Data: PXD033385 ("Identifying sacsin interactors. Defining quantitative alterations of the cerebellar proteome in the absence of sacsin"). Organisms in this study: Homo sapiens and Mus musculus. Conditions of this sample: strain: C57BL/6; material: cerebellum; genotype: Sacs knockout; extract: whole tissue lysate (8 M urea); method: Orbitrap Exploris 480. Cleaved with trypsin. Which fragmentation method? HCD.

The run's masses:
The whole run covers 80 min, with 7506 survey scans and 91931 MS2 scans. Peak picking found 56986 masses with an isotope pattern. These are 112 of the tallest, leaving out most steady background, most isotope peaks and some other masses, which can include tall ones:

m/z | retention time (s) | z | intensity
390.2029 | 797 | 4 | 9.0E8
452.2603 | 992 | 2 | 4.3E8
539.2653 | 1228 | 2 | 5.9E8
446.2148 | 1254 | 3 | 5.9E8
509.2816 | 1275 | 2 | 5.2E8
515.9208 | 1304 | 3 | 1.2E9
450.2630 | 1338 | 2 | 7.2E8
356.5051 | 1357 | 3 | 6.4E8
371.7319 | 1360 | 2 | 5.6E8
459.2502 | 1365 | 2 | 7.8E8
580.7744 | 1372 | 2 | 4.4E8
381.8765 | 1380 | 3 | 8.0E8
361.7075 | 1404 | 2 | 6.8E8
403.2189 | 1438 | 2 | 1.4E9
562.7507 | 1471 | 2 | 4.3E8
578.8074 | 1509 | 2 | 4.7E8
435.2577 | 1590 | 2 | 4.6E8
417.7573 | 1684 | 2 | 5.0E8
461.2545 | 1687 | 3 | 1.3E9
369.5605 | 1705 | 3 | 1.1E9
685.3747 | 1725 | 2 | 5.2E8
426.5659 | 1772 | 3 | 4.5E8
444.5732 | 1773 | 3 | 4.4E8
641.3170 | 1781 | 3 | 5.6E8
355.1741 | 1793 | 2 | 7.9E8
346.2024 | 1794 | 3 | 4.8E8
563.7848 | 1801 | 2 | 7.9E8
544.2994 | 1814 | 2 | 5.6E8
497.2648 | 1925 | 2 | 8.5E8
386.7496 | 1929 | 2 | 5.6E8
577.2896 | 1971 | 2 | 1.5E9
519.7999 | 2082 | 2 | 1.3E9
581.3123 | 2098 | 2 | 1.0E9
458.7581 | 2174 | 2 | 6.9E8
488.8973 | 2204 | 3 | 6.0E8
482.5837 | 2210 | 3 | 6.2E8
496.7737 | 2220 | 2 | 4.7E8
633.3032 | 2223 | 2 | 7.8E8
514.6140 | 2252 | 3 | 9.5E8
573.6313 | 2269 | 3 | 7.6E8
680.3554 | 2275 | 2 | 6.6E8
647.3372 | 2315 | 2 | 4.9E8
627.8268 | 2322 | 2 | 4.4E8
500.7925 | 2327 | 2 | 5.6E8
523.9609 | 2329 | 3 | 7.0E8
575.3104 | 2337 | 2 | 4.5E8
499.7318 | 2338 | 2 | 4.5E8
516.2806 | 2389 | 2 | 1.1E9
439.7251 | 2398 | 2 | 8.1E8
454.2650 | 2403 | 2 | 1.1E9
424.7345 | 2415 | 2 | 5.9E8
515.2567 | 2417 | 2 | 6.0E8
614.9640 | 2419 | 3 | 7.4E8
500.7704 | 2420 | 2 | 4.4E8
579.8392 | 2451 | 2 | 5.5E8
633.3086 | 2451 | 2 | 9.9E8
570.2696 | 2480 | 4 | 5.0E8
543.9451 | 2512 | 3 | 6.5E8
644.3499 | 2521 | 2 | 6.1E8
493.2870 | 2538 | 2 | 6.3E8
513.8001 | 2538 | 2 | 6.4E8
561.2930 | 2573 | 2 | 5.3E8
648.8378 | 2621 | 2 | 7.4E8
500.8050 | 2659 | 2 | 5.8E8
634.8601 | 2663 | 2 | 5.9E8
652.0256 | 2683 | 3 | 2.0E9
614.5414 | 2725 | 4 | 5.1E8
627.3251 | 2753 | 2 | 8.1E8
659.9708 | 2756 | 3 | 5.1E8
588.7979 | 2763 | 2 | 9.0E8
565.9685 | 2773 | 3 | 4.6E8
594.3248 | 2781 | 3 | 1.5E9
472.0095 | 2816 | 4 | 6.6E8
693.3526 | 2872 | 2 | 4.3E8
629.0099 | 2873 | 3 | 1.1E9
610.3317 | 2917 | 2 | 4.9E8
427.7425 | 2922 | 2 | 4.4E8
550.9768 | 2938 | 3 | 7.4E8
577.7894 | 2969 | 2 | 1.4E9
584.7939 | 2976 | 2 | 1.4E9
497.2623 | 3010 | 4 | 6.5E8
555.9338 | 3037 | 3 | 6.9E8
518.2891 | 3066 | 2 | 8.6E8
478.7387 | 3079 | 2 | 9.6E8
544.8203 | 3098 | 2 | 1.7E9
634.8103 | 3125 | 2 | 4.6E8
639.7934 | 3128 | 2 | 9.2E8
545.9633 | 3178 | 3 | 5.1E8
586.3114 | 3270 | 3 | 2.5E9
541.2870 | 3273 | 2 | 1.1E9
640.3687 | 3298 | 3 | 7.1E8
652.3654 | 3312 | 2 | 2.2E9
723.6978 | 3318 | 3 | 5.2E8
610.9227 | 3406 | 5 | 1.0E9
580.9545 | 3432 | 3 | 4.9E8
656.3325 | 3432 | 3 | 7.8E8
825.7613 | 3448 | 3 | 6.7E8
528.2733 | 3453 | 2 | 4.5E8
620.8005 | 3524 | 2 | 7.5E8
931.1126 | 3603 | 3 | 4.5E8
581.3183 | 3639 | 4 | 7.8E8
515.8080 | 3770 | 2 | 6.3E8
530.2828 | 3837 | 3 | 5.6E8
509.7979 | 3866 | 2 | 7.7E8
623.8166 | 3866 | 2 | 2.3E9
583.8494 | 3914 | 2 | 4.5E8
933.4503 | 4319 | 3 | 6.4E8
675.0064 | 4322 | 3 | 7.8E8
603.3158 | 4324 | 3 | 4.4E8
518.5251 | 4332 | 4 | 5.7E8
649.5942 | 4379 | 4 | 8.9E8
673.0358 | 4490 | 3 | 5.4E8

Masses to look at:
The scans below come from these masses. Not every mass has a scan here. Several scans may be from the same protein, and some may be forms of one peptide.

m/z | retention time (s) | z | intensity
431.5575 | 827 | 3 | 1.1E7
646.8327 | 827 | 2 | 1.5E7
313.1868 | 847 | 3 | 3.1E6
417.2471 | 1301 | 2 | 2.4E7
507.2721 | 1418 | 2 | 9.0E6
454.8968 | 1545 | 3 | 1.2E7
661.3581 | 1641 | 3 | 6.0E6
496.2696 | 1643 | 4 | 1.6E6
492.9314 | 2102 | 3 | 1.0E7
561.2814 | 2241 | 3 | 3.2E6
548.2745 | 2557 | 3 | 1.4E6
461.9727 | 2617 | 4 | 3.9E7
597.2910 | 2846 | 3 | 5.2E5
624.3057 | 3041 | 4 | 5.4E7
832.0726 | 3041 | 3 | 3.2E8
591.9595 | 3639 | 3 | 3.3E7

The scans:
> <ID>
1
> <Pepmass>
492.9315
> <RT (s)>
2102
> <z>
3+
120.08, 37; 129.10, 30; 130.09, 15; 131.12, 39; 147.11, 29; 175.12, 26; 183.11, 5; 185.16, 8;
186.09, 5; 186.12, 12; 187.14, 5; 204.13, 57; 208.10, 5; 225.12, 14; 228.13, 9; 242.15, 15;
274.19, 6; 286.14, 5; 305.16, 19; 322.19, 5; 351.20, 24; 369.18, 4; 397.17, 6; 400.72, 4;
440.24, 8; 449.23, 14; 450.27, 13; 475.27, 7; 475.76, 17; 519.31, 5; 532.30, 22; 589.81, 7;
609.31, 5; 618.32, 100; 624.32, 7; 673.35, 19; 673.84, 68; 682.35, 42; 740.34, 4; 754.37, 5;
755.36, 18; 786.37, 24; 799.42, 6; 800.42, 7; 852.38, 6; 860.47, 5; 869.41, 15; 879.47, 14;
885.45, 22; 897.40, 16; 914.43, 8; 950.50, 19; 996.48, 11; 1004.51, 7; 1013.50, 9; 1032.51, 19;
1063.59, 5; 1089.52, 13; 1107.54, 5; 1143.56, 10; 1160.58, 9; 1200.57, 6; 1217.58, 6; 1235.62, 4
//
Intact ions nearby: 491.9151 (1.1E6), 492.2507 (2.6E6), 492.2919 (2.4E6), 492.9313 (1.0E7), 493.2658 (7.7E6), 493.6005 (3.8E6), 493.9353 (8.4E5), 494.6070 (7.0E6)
Proposed peptide: IQGDLAGRTDVFGK, 99%
Protein: Junctional adhesion molecule C (Jam3, Q9D8B7)
Fragment assignments:
618.32 y(12)++
673.84 y(13)-NH3++
204.13 y(2)
682.35 y(13)++
120.08 Imm-F
129.10 y(1)-H2O
147.11 y(1)
351.20 y(3)
532.30 y(10)++
673.35 y(13)-H2O++
950.50 y(9)
475.76 y(9)++
130.09 y(1)-NH3
242.15 b(2)
879.47 y(8)
225.12 b(2)-NH3
450.27 y(4)
186.12 y(2)-H2O
440.24 y(8)++
589.81 y(11)++
397.17 b(4)-NH3
609.31 y(12)-H2O++
1063.59 y(10)
286.14 int(GDL)
186.09 int(QG)
1235.62 y(12)

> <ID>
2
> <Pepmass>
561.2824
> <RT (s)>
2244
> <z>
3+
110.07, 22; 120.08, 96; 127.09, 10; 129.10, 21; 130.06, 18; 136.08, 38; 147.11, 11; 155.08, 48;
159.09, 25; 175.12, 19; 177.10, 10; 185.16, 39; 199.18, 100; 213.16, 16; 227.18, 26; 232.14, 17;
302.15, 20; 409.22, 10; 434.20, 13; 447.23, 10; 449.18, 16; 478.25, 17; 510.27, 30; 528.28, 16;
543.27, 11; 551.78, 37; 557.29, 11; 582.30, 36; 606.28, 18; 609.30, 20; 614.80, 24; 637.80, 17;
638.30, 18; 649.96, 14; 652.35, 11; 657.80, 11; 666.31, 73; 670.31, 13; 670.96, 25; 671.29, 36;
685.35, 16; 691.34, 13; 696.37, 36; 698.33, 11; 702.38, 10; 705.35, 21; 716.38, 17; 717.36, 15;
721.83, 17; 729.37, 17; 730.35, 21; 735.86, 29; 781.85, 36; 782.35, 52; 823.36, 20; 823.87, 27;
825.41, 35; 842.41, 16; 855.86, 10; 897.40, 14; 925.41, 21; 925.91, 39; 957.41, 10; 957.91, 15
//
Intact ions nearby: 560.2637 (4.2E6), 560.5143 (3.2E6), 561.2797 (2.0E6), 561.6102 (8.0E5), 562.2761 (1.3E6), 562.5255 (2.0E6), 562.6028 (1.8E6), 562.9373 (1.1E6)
Proposed peptide: ERAPQFQESVTSFR, 99%
Protein: Regulation of nuclear pre-mRNA domain-containing protein 2 (Rprd2, Q6NXI6)
Fragment assignments:
120.08 Imm-F
582.30 b(5)
696.37 y(6)
825.41 y(7)
510.27 y(4)
614.80 y(10)++
175.12 y(1)
606.28 y(10)-NH3++
729.37 b(6)
409.22 y(3)

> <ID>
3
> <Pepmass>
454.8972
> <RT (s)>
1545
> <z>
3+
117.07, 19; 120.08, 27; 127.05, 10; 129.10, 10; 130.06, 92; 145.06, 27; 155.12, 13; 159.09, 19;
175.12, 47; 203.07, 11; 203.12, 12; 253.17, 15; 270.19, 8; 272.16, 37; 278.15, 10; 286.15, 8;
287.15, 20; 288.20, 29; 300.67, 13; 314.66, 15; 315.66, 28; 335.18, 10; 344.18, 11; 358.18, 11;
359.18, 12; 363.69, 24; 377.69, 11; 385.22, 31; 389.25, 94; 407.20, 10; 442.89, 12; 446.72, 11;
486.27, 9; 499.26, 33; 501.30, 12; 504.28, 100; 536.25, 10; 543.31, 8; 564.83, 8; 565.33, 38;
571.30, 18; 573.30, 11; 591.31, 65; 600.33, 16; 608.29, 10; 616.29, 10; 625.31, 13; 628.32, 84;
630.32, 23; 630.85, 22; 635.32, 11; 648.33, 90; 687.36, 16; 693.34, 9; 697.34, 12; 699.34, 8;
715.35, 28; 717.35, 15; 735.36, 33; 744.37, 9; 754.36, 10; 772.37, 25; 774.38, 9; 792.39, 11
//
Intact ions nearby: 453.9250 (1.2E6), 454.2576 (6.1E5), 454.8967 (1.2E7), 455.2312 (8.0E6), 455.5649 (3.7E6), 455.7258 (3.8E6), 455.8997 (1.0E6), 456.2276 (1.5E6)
Proposed peptide: IRDWGSGSDTLR, 99%
Protein: Sarcoplasmic/endoplasmic reticulum calcium ATPase 3 (Atp2a3, Q64518)
Fragment assignments:
504.28 y(4)
389.25 y(3)
648.33 y(6)
628.32 b(5)
591.31 y(5)
175.12 y(1)
735.36 y(7)
385.22 b(3)
288.20 y(2)
315.66 y(6)-H2O++
715.35 b(6)
145.06 int(GS)
772.37 b(7)
630.32 y(6)-H2O
287.15 y(5)-H2O++
117.07 int(GS-CO)
159.09 Imm-W
571.30 b(4)
687.36 a(6)
600.33 a(5)
717.35 y(7)-H2O
253.17 b(2)-NH3
314.66 b(5)++
625.31 y(11)++
359.18 y(7)-H2O++
697.34 b(6)-H2O
203.07 int(SD)
792.39 y(8)
377.69 b(7)-H2O++
358.18 b(6)++
573.30 y(5)-H2O
127.05 int(GS-H2O)
754.36 b(7)-H2O
616.29 y(11)-H2O++
774.38 y(8)-H2O
486.27 y(4)-H2O
744.37 a(7)
270.19 b(2)
543.31 a(4)
286.15 b(4)++

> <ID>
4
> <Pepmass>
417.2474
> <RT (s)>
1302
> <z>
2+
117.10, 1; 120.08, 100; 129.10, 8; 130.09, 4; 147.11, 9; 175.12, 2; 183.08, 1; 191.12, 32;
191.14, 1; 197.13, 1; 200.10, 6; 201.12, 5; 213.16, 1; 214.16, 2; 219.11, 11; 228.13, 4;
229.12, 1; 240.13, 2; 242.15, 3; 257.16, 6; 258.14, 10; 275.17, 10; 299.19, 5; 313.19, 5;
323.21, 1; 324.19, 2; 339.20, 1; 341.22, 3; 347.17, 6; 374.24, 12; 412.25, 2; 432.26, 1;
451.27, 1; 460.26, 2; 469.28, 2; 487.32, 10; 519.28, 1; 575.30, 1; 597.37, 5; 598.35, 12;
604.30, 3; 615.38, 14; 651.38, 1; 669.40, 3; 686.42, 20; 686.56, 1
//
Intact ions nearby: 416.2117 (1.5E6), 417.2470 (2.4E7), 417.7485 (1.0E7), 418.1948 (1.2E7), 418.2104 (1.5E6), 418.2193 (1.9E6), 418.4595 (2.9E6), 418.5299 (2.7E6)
Proposed peptide: FAQIVQK, 99%
Protein: Mitochondrial import inner membrane translocase subunit Tim8 B (Timm8b, P62077)
Fragment assignments:
120.08 Imm-F
191.12 a(2)
686.42 y(6)
615.38 y(5)
598.35 y(5)-NH3
374.24 y(3)
219.11 b(2)
275.17 y(2)
487.32 y(4)
258.14 y(2)-NH3
147.11 y(1)
129.10 y(1)-H2O
347.17 b(3)
257.16 y(2)-H2O
200.10 int(AQ)
313.19 int(AQI)
228.13 int(VQ)
130.09 y(1)-NH3
242.15 int(QI)
341.22 int(QIV)
214.16 int(QI-CO)
412.25 int(AQIV)
460.26 b(4)
469.28 int(QIVQ)
213.16 int(IV)
432.26 a(4)

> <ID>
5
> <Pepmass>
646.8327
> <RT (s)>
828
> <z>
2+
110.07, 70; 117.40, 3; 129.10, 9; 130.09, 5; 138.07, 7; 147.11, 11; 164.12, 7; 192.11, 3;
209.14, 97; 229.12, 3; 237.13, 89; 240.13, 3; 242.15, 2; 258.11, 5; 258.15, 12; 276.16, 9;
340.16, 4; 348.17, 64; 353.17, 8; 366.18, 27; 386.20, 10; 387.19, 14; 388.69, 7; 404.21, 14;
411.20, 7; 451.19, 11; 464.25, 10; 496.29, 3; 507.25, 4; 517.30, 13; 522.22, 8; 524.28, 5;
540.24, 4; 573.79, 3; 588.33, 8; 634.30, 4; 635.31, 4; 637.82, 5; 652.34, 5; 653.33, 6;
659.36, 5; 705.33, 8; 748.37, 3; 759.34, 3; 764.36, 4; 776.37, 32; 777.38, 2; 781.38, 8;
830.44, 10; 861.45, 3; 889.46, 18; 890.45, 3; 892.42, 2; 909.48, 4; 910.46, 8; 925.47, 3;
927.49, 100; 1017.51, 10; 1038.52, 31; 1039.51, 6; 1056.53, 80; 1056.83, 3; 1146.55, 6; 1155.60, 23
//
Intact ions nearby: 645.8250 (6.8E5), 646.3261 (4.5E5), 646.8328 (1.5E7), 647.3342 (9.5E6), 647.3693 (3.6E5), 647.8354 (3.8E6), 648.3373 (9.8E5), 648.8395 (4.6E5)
Proposed peptide: HVEPGNAAIQEK, 99%
Protein: Hydroxyacylglutathione hydrolase, mitochondrial (Hagh, Q99KB8)
Fragment assignments:
927.49 y(9)
209.14 a(2)
237.13 b(2)
1056.53 y(10)
110.07 Imm-H
348.17 b(3)-H2O
776.37 b(8)
1038.52 y(10)-H2O
366.18 b(3)
1155.60 y(11)
889.46 b(9)
404.21 y(3)
387.19 y(3)-NH3
517.30 y(4)
258.15 y(2)-H2O
147.11 y(1)
1017.51 b(10)
830.44 y(8)
386.20 y(3)-H2O
464.25 y(9)++
129.10 y(1)-H2O
276.16 y(2)
705.33 b(7)
353.17 b(7)++
588.33 y(5)
910.46 y(9)-NH3
388.69 b(8)++
411.20 int(PGNAA)
1146.55 b(11)
1039.51 y(10)-NH3
524.28 int(PGNAAI)
659.36 y(6)
130.09 y(1)-NH3
637.82 precursor-H2O++
258.11 int(QE)
340.16 int(PGNA)
634.30 b(6)
909.48 y(9)-H2O
759.34 b(8)-NH3
748.37 a(8)
573.79 b(11)++
861.45 a(9)
229.12 int(VE)
242.15 int(IQ)

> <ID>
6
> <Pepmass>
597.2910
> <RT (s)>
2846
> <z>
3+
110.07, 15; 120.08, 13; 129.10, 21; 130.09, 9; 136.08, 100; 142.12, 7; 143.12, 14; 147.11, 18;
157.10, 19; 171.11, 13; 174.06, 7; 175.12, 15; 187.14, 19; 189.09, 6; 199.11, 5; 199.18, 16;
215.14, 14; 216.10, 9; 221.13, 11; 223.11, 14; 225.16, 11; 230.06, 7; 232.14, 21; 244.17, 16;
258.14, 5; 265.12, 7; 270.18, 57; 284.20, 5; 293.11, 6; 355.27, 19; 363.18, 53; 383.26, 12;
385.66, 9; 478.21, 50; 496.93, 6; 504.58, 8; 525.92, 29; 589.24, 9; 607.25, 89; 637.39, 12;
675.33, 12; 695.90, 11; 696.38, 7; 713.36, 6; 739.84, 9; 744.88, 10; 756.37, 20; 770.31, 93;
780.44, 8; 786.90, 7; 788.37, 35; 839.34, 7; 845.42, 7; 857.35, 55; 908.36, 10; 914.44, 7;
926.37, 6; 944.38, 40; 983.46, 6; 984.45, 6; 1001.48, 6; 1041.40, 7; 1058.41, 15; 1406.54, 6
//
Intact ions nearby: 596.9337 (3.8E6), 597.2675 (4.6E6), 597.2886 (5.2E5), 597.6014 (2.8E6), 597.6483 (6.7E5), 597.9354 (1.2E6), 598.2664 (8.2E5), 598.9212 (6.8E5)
Proposed peptide: LTPEEIERM[+15.9949]VNDAEK, 90%
Protein: Endoplasmic reticulum chaperone BiP (Hspa5, P20029)
Fragment assignments:
788.37 y(13)++
525.92 y(13)+++
129.10 y(1)-H2O
756.37 y(13)-CH4SO++
187.14 a(2)
147.11 y(1)
215.14 b(2)
675.33 y(6)
739.84 y(12)++
130.09 y(1)-NH3
258.14 y(2)-H2O
284.20 a(3)

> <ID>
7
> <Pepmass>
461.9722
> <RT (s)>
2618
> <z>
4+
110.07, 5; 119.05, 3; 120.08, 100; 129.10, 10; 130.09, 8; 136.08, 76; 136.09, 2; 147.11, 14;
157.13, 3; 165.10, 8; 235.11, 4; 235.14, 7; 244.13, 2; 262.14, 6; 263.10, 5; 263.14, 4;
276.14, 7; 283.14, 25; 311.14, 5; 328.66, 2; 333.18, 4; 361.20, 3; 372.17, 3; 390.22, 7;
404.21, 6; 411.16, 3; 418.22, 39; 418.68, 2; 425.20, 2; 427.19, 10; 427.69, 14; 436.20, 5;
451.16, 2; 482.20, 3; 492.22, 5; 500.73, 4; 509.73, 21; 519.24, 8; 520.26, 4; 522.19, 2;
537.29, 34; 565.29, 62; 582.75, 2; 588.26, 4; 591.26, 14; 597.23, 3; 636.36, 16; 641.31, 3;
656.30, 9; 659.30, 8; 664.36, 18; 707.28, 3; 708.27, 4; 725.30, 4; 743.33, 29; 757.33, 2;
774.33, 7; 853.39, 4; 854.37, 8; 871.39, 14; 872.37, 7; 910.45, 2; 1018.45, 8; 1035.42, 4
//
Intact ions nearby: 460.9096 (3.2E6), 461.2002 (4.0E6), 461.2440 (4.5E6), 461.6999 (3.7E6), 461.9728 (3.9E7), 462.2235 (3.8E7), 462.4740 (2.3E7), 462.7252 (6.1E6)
Proposed peptide: RGFGFVYFQSHDAADK, 99%
Protein: Heterogeneous nuclear ribonucleoprotein A0 (Hnrnpa0, Q9CX86)
Fragment assignments:
120.08 Imm-F
136.08 Imm-Y
565.29 b(5)
418.22 b(4)
537.29 a(5)
743.33 y(7)
283.14 b(5)++
509.73 y(9)++
664.36 b(6)
636.36 a(6)
427.69 y(8)-NH3++
871.39 y(8)
147.11 y(1)
591.26 y(10)++
129.10 y(1)-H2O
427.19 y(8)-H2O++
656.30 y(6)
130.09 y(1)-NH3
854.37 y(8)-NH3
1018.45 y(9)
519.24 y(5)
390.22 a(4)
235.14 int(VY-CO)
276.14 int(FQ)
404.21 y(4)
262.14 y(2)
110.07 Imm-H
311.14 int(YF)
436.20 y(8)++
853.39 y(8)-H2O
333.18 y(3)
263.14 int(VY)
500.73 y(9)-H2O++
411.16 int(SHDA)
372.17 y(7)++
361.20 b(3)
328.66 y(6)++
244.13 y(2)-H2O
582.75 y(10)-NH3++

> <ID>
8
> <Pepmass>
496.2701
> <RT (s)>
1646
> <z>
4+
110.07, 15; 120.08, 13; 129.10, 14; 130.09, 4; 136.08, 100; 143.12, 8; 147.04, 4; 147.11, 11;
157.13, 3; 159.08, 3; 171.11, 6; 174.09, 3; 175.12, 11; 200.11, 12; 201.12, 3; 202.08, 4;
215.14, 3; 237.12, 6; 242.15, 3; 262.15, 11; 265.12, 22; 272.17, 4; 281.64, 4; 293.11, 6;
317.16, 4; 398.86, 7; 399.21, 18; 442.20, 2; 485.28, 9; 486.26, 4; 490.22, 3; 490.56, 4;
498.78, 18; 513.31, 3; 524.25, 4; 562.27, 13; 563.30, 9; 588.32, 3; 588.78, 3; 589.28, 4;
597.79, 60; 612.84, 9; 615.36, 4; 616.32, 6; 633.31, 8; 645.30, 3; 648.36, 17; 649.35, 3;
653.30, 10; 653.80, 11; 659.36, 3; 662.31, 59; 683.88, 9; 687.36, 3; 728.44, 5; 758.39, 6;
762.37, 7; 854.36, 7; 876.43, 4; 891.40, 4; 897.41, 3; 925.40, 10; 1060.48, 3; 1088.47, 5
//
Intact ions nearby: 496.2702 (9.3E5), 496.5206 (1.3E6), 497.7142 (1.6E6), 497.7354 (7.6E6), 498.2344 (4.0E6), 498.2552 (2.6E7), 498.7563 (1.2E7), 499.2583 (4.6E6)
Proposed peptide: IRSQMAAVEPERTPLQR, 99%
Protein: Sarcoplasmic/endoplasmic reticulum calcium ATPase 3 (Atp2a3, Q64518)
Fragment assignments:
498.78 y(8)++
648.36 y(11)++
175.12 y(1)
485.28 b(4)
612.84 y(10)++
563.30 y(9)++
683.88 y(12)++
616.32 b(5)
758.39 b(7)
513.31 y(4)
687.36 b(6)
588.32 a(5)

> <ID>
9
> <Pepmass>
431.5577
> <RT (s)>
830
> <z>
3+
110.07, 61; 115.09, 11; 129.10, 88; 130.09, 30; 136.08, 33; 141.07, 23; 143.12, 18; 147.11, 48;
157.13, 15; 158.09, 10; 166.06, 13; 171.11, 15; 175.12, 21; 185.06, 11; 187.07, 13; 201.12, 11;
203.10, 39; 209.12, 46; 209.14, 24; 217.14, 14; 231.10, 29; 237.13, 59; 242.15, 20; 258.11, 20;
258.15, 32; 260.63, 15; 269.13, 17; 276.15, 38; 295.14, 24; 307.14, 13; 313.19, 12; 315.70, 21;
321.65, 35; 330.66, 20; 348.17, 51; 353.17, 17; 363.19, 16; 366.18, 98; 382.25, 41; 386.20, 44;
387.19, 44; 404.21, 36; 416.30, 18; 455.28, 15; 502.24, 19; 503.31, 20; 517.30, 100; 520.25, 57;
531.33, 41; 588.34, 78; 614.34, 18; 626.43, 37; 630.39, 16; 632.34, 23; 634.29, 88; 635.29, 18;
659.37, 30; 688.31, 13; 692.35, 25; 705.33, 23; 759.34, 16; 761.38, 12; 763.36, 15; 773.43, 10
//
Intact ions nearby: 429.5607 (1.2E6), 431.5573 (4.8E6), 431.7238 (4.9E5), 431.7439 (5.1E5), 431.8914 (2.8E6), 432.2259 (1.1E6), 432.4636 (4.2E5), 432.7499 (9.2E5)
The same neutral mass as scan 5, at another charge and at about the same time. Shared peaks include scan 5's b(7), b(7)++, y(1), y(2), y(3), y(4), y(5) and y(6).
Proposed peptide: HVEPGNAAIQEK, 99%
Protein: Hydroxyacylglutathione hydrolase, mitochondrial (Hagh, Q99KB8)
Fragment assignments:
517.30 y(4)
366.18 b(3)
129.10 y(1)-H2O
634.29 b(6)
588.34 y(5)
110.07 Imm-H
237.13 b(2)
520.25 b(5)
348.17 b(3)-H2O
147.11 y(1)
387.19 y(3)-NH3
386.20 y(3)-H2O
276.15 y(2)
404.21 y(3)
258.15 y(2)-H2O
659.37 y(6)
130.09 y(1)-NH3
209.14 a(2)
705.33 b(7)
242.15 int(IQ)
258.11 int(QE)
502.24 b(5)-H2O
269.13 int(PGN)
353.17 b(7)++
759.34 b(8)-NH3
260.63 b(5)++
688.31 b(7)-NH3
313.19 int(AIQ)

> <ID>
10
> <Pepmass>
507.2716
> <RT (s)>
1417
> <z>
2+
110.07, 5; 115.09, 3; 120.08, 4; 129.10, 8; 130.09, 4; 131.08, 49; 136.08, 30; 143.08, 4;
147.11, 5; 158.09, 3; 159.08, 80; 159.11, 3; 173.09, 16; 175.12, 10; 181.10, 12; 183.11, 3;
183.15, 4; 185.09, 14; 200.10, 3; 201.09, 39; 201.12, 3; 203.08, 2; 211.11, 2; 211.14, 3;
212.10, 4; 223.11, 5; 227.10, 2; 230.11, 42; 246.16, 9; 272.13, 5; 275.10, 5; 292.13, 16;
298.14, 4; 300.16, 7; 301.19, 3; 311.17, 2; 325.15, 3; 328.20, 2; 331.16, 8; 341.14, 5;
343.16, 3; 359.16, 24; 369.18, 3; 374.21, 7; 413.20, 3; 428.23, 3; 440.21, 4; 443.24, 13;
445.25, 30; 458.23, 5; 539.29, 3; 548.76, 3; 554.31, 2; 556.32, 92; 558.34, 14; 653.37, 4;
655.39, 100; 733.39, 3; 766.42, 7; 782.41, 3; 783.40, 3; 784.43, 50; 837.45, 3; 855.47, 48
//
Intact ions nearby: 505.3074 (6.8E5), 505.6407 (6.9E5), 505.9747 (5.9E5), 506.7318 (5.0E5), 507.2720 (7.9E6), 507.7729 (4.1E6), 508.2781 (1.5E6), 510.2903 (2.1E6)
Proposed peptide: SAADLIS[-18.0106]QAR, 90%
Protein: Dihydropyrimidinase-related protein 3 (Dpysl3, Q62188)
Fragment assignments:
556.32 y(5)
159.08 b(2)
784.43 y(7)
131.08 a(2)
855.47 y(8)
230.11 b(3)
443.24 y(4)
175.12 y(1)
246.16 y(2)
300.16 int(ADL)
766.42 y(7)-H2O
374.21 y(3)
458.23 b(5)
440.21 b(5)-H2O
143.08 int(AA)
212.10 b(3)-H2O
115.09 int(AA-CO)
837.45 y(8)-H2O
200.10 int(QA)
539.29 y(5)-NH3
158.09 y(1)-NH3
183.11 int(IS[-18.0106])
311.17 int(IS[-18.0106]Q)

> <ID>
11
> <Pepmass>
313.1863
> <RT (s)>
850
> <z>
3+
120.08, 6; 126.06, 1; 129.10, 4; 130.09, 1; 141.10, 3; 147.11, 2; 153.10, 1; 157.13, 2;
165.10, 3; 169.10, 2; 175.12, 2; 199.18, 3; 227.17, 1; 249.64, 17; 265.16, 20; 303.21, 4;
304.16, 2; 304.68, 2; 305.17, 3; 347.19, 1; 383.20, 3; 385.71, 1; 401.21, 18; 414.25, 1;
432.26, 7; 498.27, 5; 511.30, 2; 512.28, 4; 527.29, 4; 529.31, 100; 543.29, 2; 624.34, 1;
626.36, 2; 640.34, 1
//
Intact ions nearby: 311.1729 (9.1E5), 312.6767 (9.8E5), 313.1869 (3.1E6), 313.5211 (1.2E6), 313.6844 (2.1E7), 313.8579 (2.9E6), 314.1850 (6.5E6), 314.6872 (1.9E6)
Proposed peptide: unidentified

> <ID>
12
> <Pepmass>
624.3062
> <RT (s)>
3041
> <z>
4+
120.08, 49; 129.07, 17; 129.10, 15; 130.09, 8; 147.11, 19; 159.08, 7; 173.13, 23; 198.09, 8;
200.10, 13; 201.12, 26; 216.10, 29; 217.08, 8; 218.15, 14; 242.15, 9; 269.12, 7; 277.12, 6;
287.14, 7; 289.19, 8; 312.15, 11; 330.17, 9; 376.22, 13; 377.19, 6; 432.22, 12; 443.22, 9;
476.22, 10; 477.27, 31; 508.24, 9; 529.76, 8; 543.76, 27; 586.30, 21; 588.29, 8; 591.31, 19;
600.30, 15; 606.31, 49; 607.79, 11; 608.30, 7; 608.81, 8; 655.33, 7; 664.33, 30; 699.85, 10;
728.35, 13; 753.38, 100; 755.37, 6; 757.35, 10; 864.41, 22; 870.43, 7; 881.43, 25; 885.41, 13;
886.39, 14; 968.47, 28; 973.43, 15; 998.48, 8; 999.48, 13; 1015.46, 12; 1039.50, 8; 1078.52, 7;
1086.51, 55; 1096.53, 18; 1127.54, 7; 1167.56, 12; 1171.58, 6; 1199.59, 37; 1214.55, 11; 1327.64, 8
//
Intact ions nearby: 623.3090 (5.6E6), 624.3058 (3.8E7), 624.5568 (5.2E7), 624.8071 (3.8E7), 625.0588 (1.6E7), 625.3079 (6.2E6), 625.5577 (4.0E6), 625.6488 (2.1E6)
Proposed peptide: LSELDDRADALQAGASQFETSAAK, 99%
Protein: Vesicle-associated membrane protein 2 (Vamp2, P63044) (or a close relative)
Fragment assignments:
753.38 y(7)
1086.51 b(10)
120.08 Imm-F
606.31 y(6)
1199.59 b(11)
477.27 y(5)
664.33 b(12)++
216.10 int(SQ)
968.47 y(9)
543.76 b(10)++
201.12 b(2)
881.43 y(8)
173.13 a(2)
864.41 y(8)-NH3
147.11 y(1)
1096.53 y(11)
129.07 int(AG)
600.30 b(11)++
129.10 y(1)-H2O
218.15 y(2)
376.22 y(4)
728.35 b(14)++
200.10 int(QA)
1167.56 y(12)
1015.46 b(9)
432.22 y(8)-H2O++
312.15 b(3)-H2O
476.22 y(9)-NH3++
699.85 b(13)++
242.15 int(LQ)
508.24 b(9)++
330.17 b(3)
588.29 y(6)-H2O
1327.64 b(12)
217.08 int(SE)
198.09 int(SQ-H2O)
289.19 y(3)
130.09 y(1)-NH3
1039.50 y(10)
655.33 b(12)-H2O++
159.08 int(AS)
1078.52 y(11)-H2O
269.12 int(ASQ-H2O)
287.14 int(ASQ)
377.19 y(7)++
277.12 int(FE)

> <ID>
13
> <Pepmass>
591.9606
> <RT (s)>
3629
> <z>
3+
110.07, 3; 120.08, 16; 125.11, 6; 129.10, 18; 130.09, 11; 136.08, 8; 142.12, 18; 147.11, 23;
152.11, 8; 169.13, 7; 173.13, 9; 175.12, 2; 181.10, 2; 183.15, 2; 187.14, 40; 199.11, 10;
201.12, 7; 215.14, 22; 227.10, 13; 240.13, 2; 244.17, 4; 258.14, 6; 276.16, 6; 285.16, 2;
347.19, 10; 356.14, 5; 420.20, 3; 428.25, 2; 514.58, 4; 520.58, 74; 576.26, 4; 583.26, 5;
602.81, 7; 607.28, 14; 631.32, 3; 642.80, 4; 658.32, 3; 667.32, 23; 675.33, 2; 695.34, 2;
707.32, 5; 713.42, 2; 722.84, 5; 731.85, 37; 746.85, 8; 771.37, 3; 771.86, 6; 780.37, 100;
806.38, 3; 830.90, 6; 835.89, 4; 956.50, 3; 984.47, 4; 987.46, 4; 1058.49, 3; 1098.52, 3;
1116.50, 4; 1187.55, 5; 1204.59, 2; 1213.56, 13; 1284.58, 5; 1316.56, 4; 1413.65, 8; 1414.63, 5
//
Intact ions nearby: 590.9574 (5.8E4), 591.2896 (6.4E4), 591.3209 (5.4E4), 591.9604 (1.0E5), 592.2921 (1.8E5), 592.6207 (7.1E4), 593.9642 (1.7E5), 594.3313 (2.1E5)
Against scan 6, this peptide measures about 15.99 Da lighter. Shared peaks include that scan's b(2), y(1) and y(6). Shifted by that mass, divided by the ion's charge: scan 6's y(12)++ to 731.85, y(13)++ to 780.37, y(13)+++ to 520.58.
Proposed peptide: LTPEEIERMVNDAEK, 99%
Protein: Endoplasmic reticulum chaperone BiP (Hspa5, P20029)
Fragment assignments:
780.37 y(13)++
520.58 y(13)+++
187.14 a(2)
731.85 y(12)++
147.11 y(1)
667.32 y(11)++
215.14 b(2)
129.10 y(1)-H2O
227.10 int(PE)
130.09 y(1)-NH3
347.19 y(3)
199.11 int(TP)
602.81 y(10)++
276.16 y(2)
830.90 y(14)++
771.86 y(13)-NH3++
258.14 y(2)-H2O
356.14 int(PEE)
722.84 y(12)-H2O++
576.26 y(5)
658.32 y(11)-H2O++
771.37 y(13)-H2O++
1204.59 y(10)
675.33 y(6)
181.10 int(TP-H2O)

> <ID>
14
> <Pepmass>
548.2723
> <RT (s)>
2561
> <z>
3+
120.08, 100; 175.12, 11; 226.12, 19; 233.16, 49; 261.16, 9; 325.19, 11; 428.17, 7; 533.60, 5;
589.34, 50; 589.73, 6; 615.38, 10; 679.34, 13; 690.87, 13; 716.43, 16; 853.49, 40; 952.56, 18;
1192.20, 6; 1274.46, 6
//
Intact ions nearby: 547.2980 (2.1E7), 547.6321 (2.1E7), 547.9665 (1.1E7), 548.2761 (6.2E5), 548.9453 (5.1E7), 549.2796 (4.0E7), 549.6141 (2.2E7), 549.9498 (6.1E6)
Proposed peptide: unidentified

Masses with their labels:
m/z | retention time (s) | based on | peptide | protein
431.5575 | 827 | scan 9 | HVEPGNAAIQEK | Hagh
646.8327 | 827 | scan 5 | HVEPGNAAIQEK | Hagh
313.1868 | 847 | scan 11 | not assigned | -
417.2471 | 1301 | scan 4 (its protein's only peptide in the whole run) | FAQIVQK | Timm8b (rests on one peptide)
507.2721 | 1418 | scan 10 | SAADLIS[-18.0106]QAR | Dpysl3
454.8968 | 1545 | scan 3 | IRDWGSGSDTLR | Atp2a3
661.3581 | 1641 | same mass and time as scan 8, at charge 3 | IRSQMAAVEPERTPLQR | Atp2a3
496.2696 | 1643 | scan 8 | IRSQMAAVEPERTPLQR | Atp2a3
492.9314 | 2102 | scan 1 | IQGDLAGRTDVFGK | Jam3
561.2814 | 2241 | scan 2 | ERAPQFQESVTSFR | Rprd2
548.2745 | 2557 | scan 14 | not assigned | -
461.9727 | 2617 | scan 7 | RGFGFVYFQSHDAADK | Hnrnpa0
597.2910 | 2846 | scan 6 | LTPEEIERM[+15.9949]VNDAEK | Hspa5
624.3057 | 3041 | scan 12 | LSELDDRADALQAGASQFETSAAK | Vamp2 (or a close relative)
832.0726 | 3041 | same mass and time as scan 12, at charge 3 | LSELDDRADALQAGASQFETSAAK | Vamp2 (or a close relative)
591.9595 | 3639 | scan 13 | LTPEEIERMVNDAEK | Hspa5

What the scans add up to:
- Scans 3 and 8: 2 peptides of Sarcoplasmic/endoplasmic reticulum calcium ATPase 3 (Atp2a3, Q64518). These scans cover residues 235-251 and 549-560 of its 999 residues.